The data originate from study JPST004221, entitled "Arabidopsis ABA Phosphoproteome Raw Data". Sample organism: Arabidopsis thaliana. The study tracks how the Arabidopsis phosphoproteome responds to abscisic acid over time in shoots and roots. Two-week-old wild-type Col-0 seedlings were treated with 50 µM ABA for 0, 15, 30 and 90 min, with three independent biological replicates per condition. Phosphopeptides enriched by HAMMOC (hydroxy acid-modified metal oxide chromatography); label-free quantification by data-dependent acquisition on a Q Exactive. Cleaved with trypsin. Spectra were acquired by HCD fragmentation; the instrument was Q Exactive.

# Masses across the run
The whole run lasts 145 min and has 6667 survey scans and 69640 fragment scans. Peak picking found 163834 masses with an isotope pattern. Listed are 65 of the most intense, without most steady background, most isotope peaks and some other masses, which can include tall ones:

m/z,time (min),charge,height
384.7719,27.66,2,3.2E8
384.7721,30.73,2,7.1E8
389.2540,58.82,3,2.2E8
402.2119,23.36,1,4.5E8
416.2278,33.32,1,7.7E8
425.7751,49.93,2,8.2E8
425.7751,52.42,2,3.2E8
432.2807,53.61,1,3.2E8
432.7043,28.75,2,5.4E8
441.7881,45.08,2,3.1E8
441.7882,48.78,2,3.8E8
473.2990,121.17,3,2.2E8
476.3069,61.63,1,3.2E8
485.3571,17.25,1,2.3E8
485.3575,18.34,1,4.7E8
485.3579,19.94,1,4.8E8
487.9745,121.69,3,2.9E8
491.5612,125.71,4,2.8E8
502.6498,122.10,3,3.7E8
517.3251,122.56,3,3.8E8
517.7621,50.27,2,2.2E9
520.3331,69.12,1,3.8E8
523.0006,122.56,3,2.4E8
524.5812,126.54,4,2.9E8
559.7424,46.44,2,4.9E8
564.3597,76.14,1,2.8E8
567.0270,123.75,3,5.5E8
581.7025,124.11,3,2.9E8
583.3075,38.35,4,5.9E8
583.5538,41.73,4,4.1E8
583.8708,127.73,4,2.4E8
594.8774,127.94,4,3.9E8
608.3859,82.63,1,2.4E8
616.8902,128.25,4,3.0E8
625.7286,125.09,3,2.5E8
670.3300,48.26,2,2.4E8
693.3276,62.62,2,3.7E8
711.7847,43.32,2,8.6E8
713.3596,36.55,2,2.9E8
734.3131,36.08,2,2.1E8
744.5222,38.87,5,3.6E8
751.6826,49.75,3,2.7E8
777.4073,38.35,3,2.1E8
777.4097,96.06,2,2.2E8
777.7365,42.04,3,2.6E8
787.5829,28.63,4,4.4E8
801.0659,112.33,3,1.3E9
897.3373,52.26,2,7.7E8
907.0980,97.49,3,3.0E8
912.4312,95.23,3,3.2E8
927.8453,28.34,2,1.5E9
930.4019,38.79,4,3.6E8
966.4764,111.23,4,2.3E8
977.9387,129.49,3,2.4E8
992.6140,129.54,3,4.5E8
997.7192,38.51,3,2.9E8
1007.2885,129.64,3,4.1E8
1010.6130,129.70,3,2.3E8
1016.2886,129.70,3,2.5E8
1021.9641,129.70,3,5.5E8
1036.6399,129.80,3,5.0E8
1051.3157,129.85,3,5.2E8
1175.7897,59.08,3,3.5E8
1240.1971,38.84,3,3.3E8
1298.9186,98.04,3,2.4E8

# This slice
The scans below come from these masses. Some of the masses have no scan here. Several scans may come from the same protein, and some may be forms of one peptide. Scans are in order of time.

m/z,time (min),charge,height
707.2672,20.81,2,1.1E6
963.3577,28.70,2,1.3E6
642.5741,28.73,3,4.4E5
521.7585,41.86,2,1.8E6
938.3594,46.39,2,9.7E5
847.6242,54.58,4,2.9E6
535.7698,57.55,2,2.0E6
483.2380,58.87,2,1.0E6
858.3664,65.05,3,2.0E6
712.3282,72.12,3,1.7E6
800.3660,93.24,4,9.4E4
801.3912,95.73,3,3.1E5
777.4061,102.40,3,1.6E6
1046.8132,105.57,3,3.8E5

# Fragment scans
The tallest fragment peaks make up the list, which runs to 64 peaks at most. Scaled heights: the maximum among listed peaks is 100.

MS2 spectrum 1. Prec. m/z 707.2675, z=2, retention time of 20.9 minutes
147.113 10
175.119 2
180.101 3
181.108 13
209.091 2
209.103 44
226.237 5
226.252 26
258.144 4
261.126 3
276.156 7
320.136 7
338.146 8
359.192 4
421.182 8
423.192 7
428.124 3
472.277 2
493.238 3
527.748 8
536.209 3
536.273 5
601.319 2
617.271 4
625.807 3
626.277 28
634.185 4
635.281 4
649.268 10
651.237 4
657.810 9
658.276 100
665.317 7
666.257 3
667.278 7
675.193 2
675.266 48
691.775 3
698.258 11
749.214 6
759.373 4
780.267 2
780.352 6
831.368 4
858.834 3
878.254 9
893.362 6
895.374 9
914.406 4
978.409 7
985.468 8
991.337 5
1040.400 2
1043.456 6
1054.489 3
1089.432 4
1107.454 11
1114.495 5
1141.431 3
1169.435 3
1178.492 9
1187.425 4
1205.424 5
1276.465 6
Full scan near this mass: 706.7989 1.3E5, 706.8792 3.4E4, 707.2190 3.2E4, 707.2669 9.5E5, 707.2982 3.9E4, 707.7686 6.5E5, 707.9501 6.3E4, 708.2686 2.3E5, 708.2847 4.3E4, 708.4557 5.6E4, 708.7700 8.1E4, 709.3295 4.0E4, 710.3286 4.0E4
Interpreted peaks:
mz,ion
147.113,y1
181.108,a2
209.103,b2
258.144,y2-H2O
261.126,internal LM(ox)
276.156,y2
320.136,b3-H2O
338.146,b3
359.192,y3-CH4SO
421.182,b4-H3PO4
423.192,y3
472.277,y4-CH4SO
536.209,b5-H3PO4
536.273,y4
601.319,y5-CH4SO
634.185,b5
651.237,b6-H3PO4
658.276,p-H3PO4^2+
665.317,y5
675.266,p-CH4SO^2+
698.258,p-H2O^2+
749.214,b6
780.352,y6
831.368,y7-CH4SO
878.254,b7
893.362,b8-H3PO4
895.374,y7
978.409,y8-H3PO4
991.337,b8
1040.400,b9-H3PO4
1107.454,y9-H3PO4
1141.431,y9-CH4SO
1169.435,b10-H3PO4
1178.492,y10-H3PO4
1187.425,y9-H2O
1205.424,y9
1276.465,y10
Peptide call: HAET(ph)DDELM(ox)EK (very strong, 99%)

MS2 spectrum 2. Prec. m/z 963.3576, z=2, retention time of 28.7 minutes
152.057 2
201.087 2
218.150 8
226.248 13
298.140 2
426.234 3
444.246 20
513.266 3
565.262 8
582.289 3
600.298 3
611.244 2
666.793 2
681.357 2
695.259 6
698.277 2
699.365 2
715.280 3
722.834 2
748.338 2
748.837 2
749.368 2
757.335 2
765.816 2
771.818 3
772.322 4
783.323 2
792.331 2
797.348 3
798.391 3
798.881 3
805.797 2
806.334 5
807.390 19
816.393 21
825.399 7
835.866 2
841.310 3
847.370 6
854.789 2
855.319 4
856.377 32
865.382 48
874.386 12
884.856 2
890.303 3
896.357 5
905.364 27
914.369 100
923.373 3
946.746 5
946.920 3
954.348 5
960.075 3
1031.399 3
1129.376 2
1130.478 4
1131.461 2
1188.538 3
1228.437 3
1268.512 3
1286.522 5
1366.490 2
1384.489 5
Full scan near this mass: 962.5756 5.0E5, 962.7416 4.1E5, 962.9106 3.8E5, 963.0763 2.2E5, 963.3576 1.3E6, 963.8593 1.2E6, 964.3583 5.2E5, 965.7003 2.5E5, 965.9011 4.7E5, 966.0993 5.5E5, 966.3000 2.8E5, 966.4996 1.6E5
Interpreted peaks:
mz,ion
201.087,internal EA
218.150,y2
298.140,internal PEA
426.234,y4-H2O
444.246,y4
513.266,y5-H3PO4
600.298,y6-H3PO4
611.244,y5
698.277,y6
699.365,y7-H3PO4
715.280,y12^2+
722.834,y13-H3PO4^2+
749.368,b7-H3PO4
771.818,y13^2+
772.322,y13^2+ iso1
797.348,y7
805.797,b14-H3PO4^2+
806.334,y14-H3PO4^2+
841.310,b15-H3PO4^2+
854.789,b14^2+
855.319,y14^2+
890.303,b15^2+
914.369,p-H3PO4^2+
954.348,p-H2O^2+
1031.399,b9-H3PO4
1129.376,b9
1130.478,b10-H3PO4
1228.437,b10
1384.489,b12-H3PO4
Peptide call: SES(ph)LGHRS(ph)DVSS(ph)PEAK (very strong, 98%)

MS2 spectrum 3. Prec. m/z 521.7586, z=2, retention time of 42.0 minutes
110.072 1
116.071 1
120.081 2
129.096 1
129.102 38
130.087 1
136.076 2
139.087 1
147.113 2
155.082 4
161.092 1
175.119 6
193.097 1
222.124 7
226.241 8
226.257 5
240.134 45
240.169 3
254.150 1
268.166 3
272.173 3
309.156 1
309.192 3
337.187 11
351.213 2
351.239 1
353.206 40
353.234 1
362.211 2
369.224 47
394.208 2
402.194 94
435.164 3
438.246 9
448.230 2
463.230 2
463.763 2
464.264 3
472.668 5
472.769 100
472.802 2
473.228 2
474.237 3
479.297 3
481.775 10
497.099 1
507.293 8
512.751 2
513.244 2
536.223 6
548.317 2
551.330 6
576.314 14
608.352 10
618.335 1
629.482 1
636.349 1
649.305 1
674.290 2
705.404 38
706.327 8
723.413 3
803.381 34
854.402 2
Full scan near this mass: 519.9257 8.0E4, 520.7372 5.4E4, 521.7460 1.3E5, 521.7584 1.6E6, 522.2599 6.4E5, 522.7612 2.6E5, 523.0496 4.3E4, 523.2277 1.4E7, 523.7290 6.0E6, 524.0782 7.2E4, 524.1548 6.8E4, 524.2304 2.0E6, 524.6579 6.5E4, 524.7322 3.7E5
Interpreted peaks:
mz,ion
155.082,internal PG
175.119,y1
222.124,b2-H2O
240.134,b2
254.150,b5^2+
268.166,internal PGL
272.173,y2
309.192,a3
337.187,b3
351.213,y3-H2O
353.206,y7-H3PO4^2+
369.224,y3
394.208,b4
402.194,y7^2+
435.164,internal PGLS(ph)
438.246,y4-H3PO4
472.769,p-H3PO4^2+
479.297,a5
507.293,b5
512.751,p-H2O^2+
513.244,p-NH3^2+
536.223,y4
551.330,y5-H3PO4
576.314,b6-H3PO4
608.352,y6-H3PO4
649.305,y5
674.290,b6
705.404,y7-H3PO4
706.327,y6
803.381,y7
Peptide call: (pyro)-QKPGLS(ph)PPR (very strong, 99%)

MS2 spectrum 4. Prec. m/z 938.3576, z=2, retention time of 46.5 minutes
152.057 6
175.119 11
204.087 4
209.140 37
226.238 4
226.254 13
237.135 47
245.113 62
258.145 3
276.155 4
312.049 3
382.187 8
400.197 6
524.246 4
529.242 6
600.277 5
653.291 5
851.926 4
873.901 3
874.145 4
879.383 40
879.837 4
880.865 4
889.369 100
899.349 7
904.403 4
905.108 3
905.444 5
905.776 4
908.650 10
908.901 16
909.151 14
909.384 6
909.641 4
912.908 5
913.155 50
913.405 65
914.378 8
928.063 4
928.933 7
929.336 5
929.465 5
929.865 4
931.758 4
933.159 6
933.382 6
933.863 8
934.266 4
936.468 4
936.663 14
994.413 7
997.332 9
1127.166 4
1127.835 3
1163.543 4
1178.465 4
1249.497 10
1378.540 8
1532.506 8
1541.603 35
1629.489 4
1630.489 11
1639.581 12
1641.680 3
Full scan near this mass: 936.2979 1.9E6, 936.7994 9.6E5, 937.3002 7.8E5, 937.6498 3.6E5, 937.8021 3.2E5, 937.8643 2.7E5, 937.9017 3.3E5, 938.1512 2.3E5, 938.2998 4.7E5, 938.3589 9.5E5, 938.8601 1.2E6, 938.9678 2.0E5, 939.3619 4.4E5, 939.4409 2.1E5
Interpreted peaks:
mz,ion
175.119,y1
209.140,a2
237.135,b2
382.187,b3-H2O
400.197,b3
524.246,y4
529.242,b4
600.277,b5
653.291,y5
879.383,y7
889.369,p-H3PO4^2+
899.349,b8-H3PO4
994.413,y8
997.332,b8
1178.465,y10-H3PO4
1249.497,y11-H3PO4
1378.540,y12-H3PO4
1541.603,y13-H3PO4
1639.581,y13
Peptide call: HVYEAS(ph)DDPEEFSDR (very strong, 99%)

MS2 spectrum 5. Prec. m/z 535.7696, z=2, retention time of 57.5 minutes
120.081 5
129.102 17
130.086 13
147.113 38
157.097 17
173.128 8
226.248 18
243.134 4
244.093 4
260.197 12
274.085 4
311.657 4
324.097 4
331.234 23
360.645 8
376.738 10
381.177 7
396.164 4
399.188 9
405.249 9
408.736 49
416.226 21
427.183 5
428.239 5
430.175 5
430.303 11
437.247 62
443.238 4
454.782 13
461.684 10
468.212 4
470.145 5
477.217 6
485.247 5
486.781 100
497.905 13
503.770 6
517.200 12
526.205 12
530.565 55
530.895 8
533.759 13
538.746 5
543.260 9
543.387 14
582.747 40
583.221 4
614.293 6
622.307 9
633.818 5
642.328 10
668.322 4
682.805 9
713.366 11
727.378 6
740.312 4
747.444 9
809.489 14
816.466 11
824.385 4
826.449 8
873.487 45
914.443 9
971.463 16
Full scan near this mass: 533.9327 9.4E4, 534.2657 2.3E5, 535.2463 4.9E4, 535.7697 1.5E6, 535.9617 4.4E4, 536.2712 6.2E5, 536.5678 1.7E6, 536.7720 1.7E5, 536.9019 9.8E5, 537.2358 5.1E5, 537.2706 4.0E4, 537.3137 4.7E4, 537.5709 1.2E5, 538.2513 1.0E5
Interpreted peaks:
mz,ion
129.102,a2
130.086,y1-NH3
147.113,y1
157.097,b2
260.197,y2
324.097,b3
331.234,y3
408.736,y8-H3PO4^2+
430.175,b5-H3PO4
430.303,y4
437.247,y9-H3PO4^2+
486.781,p-H3PO4^2+
503.770,p-CH4SO^2+
543.260,b6-H3PO4
543.387,y5
642.328,b7-H3PO4
713.366,b8-H3PO4
740.312,b7
747.444,y7
816.466,y8-H3PO4
826.449,b9-H3PO4
873.487,y9-H3PO4
914.443,y8
971.463,y9
Peptide call: VGS(ph)GM(ox)IVAIK (very strong, 99%)

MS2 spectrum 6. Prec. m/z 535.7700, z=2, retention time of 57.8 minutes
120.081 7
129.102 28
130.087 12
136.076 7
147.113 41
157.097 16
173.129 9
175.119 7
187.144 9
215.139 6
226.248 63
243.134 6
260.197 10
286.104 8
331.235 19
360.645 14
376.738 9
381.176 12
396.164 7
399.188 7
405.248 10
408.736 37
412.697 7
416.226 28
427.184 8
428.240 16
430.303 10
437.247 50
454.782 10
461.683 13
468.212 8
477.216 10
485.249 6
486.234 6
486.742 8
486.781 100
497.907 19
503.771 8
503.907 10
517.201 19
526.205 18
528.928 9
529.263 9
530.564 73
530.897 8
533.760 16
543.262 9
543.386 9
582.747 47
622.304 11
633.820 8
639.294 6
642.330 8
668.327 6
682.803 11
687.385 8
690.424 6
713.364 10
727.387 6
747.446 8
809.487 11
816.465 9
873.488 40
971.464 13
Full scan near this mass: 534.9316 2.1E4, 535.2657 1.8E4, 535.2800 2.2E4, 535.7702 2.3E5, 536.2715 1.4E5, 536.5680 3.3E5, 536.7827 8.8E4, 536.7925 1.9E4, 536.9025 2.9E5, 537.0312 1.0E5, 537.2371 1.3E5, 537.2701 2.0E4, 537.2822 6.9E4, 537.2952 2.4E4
Same precursor as scan 5 and at about the same time. Recurring here: that scan's b2, y1, y2, y3, y4, y5, y7 and y9.
Interpreted peaks:
mz,ion
129.102,a2
130.087,y1-NH3
147.113,y1
157.097,b2
260.197,y2
331.235,y3
408.736,y8-H3PO4^2+
430.303,y4
437.247,y9-H3PO4^2+
486.234,y9^2+
486.781,p-H3PO4^2+
503.771,p-CH4SO^2+
543.262,b6-H3PO4
543.386,y5
642.330,b7-H3PO4
690.424,y6
713.364,b8-H3PO4
747.446,y7
816.465,y8-H3PO4
873.488,y9-H3PO4
971.464,y9
Peptide call: VGS(ph)GM(ox)IVAIK (very strong, 99%)

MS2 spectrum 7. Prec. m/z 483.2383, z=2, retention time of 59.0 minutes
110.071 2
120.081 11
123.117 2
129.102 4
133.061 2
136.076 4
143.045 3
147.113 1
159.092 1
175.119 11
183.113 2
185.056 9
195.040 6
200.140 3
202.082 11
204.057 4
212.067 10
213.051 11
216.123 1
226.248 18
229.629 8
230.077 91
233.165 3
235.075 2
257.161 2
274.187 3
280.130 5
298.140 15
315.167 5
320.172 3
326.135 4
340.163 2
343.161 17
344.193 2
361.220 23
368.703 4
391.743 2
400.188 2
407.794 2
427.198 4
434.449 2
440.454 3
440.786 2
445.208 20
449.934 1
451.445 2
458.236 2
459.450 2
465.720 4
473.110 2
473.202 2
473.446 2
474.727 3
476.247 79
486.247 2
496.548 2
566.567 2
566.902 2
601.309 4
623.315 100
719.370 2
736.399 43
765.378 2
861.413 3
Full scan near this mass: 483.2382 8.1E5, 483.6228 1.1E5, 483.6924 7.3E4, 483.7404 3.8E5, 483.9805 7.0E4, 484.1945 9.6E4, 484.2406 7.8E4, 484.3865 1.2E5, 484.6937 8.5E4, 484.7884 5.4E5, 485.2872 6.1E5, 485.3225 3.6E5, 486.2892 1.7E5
Interpreted peaks:
mz,ion
120.081,immonium F
175.119,y1
202.082,a2
212.067,b2-H2O
213.051,b2-NH3
230.077,b2
257.161,y2-NH3
274.187,y2
315.167,a3
326.135,b3-NH3
343.161,b3
344.193,y3-NH3
361.220,y3
368.703,y6^2+
458.236,y4-H2O
473.202,b4-NH3
474.727,p-NH3^2+
476.247,y4
623.315,y5
719.370,y6-NH3
736.399,y6
Peptide call: DNLFDSVR (very strong, 99%)

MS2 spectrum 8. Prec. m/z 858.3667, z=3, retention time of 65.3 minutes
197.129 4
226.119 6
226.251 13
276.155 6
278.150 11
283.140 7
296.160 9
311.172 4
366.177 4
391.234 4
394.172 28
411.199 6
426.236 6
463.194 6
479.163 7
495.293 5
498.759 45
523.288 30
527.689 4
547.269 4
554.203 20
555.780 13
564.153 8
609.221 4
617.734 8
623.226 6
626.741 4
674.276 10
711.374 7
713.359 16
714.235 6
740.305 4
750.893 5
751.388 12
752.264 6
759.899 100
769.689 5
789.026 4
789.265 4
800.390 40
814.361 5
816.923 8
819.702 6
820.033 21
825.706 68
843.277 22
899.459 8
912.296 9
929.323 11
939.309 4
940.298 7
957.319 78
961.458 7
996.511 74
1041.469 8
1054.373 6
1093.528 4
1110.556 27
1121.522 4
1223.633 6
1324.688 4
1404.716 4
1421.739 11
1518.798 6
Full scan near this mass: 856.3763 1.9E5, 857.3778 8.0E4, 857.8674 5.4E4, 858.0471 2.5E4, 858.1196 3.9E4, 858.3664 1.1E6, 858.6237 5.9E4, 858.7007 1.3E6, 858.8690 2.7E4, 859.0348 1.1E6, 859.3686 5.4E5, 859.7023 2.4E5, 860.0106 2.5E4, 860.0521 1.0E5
Interpreted peaks:
mz,ion
197.129,internal PV
226.119,internal PQ
276.155,y2
278.150,internal PPT-H2O
283.140,internal GPQ
296.160,internal PPT
311.172,internal NPV
366.177,internal HVE
394.172,b4-H3PO4
426.236,internal PTLN
498.759,y10^2+
523.288,internal PPTLN
547.269,y11-NH3^2+
554.203,b5-H3PO4
555.780,y11^2+
564.153,internal C(cam)C(cam)EN
711.374,y14^2+
713.359,y7
714.235,b6-H3PO4
750.893,y15-H2O^2+
751.388,y15-NH3^2+
759.899,y15^2+
769.689,y21^3+
789.265,internal PQC(cam)C(cam)EN
800.390,y8
816.923,y16^2+
825.706,p-H3PO4^3+
843.277,b7-H3PO4
899.459,y9
957.319,b8-H3PO4
961.458,y18^2+
996.511,y10
1041.469,y19^2+
1054.373,b9-H3PO4
1093.528,y11-NH3
1110.556,y11
1223.633,y12
1324.688,y13
1404.716,y14-NH3
1421.739,y14
1518.798,y15
Peptide call: (ac)-S(ph)GPQC(cam)C(cam)ENPPTLNPVSGSGHVEK (very strong, 99%)

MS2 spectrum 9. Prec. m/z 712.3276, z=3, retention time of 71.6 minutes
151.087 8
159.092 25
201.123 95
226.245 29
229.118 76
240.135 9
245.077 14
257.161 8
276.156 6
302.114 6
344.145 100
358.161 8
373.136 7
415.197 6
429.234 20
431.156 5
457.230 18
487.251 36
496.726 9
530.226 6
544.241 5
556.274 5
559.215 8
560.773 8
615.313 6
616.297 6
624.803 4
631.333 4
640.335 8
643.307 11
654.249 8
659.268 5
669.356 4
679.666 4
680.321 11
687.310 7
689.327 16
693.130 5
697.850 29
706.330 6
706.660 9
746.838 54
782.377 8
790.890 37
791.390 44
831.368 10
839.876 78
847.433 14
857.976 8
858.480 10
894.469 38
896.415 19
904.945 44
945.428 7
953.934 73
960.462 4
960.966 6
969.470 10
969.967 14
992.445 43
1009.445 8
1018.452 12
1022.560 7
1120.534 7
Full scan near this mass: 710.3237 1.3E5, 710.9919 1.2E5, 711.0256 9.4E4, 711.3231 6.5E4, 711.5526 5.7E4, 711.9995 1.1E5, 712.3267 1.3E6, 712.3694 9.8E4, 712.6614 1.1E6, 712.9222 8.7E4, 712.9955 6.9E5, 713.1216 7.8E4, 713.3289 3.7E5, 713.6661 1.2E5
Interpreted peaks:
mz,ion
159.092,immonium W
201.123,a2
229.118,b2
245.077,internal ED
257.161,internal QK
276.156,y2
302.114,internal WD
344.145,b3
358.161,internal EDL
373.136,internal DEQ
415.197,internal DLW
429.234,a4
431.156,internal WDE
457.230,b4
487.251,y4
496.726,y8^2+
530.226,internal DLWD
544.241,internal EDLW
556.274,y5-H3PO4
559.215,internal WDEQ
560.773,y9^2+
615.313,a5
624.803,y10^2+
640.335,y11-H3PO4^2+
643.307,b5
654.249,y5
669.356,y6-H3PO4
679.666,p-H3PO4^3+
680.321,y11-H2O^2+
689.327,y11^2+
697.850,y12-H3PO4^2+
706.330,p-H2O^3+
706.660,p-H2O^3+ iso1
746.838,y12^2+
790.890,y13-H3PO4^2+
791.390,y13-H3PO4^2+ iso1
831.368,y13-NH3^2+
839.876,y13^2+
847.433,y14-H3PO4^2+
894.469,y8-H3PO4
896.415,y14^2+
904.945,y15-H3PO4^2+
945.428,y15-NH3^2+
953.934,y15^2+
969.470,y16-H3PO4^2+
969.967,y16-H3PO4^2+ iso1
992.445,y8
1009.445,y16-H2O^2+
1018.452,y16^2+
1022.560,y9-H3PO4
1120.534,y9
Peptide call: VEDLWDEQKPQLS(ph)PNEK (very strong, 99%)

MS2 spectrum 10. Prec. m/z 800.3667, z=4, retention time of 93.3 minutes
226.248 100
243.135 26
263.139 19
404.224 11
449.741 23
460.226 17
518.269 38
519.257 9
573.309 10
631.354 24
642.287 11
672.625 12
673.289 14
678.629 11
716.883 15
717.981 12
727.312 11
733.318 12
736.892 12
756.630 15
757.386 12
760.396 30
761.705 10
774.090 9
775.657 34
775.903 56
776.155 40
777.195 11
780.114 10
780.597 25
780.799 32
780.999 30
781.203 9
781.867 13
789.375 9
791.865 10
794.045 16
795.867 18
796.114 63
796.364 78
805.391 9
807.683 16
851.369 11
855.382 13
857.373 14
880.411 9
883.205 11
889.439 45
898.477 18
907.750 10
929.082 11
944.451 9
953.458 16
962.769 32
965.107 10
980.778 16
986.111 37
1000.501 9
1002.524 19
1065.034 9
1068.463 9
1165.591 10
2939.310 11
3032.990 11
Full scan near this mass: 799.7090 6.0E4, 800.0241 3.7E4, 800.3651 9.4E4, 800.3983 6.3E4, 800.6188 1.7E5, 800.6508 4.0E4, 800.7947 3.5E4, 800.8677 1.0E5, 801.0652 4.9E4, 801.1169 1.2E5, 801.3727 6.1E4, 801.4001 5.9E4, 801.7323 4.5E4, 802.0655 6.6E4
Interpreted peaks:
mz,ion
243.135,b2
404.224,y4
518.269,y5
631.354,y6
678.629,b17^3+
760.396,y7
795.867,p-H2O^4+
796.114,p-NH3^4+
796.364,y13-H2O^2+
889.439,y8
986.111,y25^3+
1002.524,y9
1165.591,y10
2939.310,y25-NH3
Peptide call: EIATM(ox)FAHFTHETGHFC(cam)YIEEINGATR (strong, 90%)

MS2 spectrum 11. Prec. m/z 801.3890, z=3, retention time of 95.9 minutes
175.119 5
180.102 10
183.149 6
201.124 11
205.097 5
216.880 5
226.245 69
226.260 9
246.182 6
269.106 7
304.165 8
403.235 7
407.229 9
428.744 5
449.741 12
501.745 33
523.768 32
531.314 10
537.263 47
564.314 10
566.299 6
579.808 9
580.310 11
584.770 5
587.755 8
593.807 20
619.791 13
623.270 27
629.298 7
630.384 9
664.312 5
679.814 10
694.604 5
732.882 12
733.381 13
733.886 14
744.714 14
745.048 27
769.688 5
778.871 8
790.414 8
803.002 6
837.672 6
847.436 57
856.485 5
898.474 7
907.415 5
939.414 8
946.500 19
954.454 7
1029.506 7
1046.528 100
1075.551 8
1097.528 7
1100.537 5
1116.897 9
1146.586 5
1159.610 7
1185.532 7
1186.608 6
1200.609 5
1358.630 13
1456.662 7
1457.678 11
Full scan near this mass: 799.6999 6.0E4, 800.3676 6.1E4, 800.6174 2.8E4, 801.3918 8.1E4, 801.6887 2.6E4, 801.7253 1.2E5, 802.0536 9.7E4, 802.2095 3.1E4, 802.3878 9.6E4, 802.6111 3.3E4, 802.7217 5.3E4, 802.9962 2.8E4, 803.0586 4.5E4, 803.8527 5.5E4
Interpreted peaks:
mz,ion
205.097,b2
246.182,y2
304.165,b3
403.235,b4
531.314,y5
566.299,b5
630.384,y6
790.414,y7
847.436,y8
946.500,y9
954.454,b9
1075.551,y10
1146.586,y11
1456.662,b15
1457.678,b15 iso1
Peptide call: FGVVYSDSVSGSAAEVGC(cam)VGEVVK (very strong, 99%)

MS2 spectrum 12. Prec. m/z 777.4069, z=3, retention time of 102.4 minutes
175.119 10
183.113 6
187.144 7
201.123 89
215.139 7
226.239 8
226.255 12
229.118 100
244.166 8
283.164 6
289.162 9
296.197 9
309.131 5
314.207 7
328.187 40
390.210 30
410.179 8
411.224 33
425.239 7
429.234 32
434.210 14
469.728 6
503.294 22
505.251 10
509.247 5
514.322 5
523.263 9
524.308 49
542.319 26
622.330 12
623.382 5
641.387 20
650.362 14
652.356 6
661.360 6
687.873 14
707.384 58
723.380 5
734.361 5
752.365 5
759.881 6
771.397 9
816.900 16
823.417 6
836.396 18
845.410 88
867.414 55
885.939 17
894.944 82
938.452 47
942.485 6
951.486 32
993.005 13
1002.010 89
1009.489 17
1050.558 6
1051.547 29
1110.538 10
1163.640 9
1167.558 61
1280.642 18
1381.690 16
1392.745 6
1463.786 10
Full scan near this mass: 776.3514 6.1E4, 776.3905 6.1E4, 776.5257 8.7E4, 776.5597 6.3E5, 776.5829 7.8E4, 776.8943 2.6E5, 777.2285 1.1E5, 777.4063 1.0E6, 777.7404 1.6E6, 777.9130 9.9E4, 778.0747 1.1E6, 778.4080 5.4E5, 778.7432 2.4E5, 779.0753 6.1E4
Interpreted peaks:
mz,ion
175.119,y1
187.144,internal TL-CO
201.123,a2
215.139,internal TL
229.118,b2
289.162,y2
296.197,internal LVT-H2O
309.131,internal GGGH
314.207,internal LVT
328.187,b3
390.210,y3
411.224,b4-H2O
429.234,b4
434.210,y7^2+
469.728,y8^2+
503.294,y4
505.251,y9^2+
514.322,a5
524.308,b5-H2O
542.319,b5
623.382,b6-H2O
641.387,b6
650.362,y5
652.356,b14-H2O^2+
661.360,b14^2+
687.873,b15-H2O^2+
707.384,y6
759.881,y14^2+
771.397,p-H2O^3+
816.900,y16^2+
845.410,y17^2+
867.414,y7
885.939,y18-H2O^2+
894.944,y18^2+
938.452,y8
942.485,y19-H2O^2+
951.486,y19^2+
993.005,y20-H2O^2+
1002.010,y20^2+
1009.489,y9
1050.558,b11
1051.547,y21^2+
1110.538,y10
1163.640,b12
1167.558,y11
1280.642,y12
1381.690,y13
1392.745,b15
1463.786,b16
Peptide call: DLVTLVGGGHTIGTAAC(cam)GFITNR (very strong, 99%)

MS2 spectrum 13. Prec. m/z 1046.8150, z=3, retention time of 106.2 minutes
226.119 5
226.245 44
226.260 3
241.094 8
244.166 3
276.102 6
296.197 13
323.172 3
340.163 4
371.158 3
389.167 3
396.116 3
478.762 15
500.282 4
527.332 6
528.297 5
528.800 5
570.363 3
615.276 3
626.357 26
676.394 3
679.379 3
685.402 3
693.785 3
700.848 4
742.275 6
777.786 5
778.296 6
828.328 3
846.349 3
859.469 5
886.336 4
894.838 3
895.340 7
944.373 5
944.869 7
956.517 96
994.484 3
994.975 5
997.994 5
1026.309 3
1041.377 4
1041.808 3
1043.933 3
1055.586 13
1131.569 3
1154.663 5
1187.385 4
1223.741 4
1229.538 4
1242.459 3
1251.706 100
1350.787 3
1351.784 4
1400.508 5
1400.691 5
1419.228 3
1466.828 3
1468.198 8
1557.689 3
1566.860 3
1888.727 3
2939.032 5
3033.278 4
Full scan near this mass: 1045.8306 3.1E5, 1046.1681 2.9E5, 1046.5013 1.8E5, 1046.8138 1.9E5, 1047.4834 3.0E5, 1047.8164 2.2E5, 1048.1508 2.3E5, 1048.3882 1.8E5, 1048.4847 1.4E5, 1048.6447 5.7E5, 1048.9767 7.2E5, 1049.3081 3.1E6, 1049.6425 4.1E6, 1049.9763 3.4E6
Interpreted peaks: no ion series assigned
Peptide call: unidentified

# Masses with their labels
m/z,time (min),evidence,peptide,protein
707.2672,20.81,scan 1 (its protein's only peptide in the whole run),HAET(ph)DDELM(ox)EK,hypothetical protein (A0A7G2EZI5) (rests on one peptide)
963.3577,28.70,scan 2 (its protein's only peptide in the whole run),SES(ph)LGHRS(ph)DVSS(ph)PEAK,KING1 (rests on one peptide)
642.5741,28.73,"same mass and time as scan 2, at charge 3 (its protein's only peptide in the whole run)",SES(ph)LGHRS(ph)DVSS(ph)PEAK,KING1 (rests on one peptide)
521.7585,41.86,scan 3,(pyro)-QKPGLS(ph)PPR,At4g19190
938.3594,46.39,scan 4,HVYEAS(ph)DDPEEFSDR,At4g19190
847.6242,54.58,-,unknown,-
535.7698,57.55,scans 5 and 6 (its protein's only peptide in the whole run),VGS(ph)GM(ox)IVAIK,CST (rests on one peptide)
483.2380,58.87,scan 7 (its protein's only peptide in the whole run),DNLFDSVR,MES16 (rests on one peptide)
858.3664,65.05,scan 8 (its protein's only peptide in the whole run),(ac)-S(ph)GPQC(cam)C(cam)ENPPTLNPVSGSGHVEK,Dienelactone hydrolase domain-containing protein (A0A654FBX6) (rests on one peptide)
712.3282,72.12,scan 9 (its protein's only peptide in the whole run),VEDLWDEQKPQLS(ph)PNEK,KING1 (rests on one peptide)
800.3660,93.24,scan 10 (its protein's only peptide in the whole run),EIATM(ox)FAHFTHETGHFC(cam)YIEEINGATR,At2g43590 (rests on one peptide)
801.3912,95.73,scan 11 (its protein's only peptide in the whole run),FGVVYSDSVSGSAAEVGC(cam)VGEVVK,hypothetical protein (A0A178W5M9) (rests on one peptide)
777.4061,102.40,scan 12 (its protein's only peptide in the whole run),DLVTLVGGGHTIGTAAC(cam)GFITNR,PER62 (rests on one peptide)
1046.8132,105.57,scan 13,unknown,-

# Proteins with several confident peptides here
- Scans 2 and 9: 2 peptides of SNF1-related protein kinase regulatory subunit gamma-1 (KING1, Q8LBB2). These scans cover residues 12-27 and 32-48 of its 424 residues.
- Scans 3 and 4: 2 peptides of Uncharacterized zinc finger CCHC domain-containing protein At4g19190 (At4g19190, Q8VZ67). These scans cover residues 267-275 and 536-550 of its 595 residues.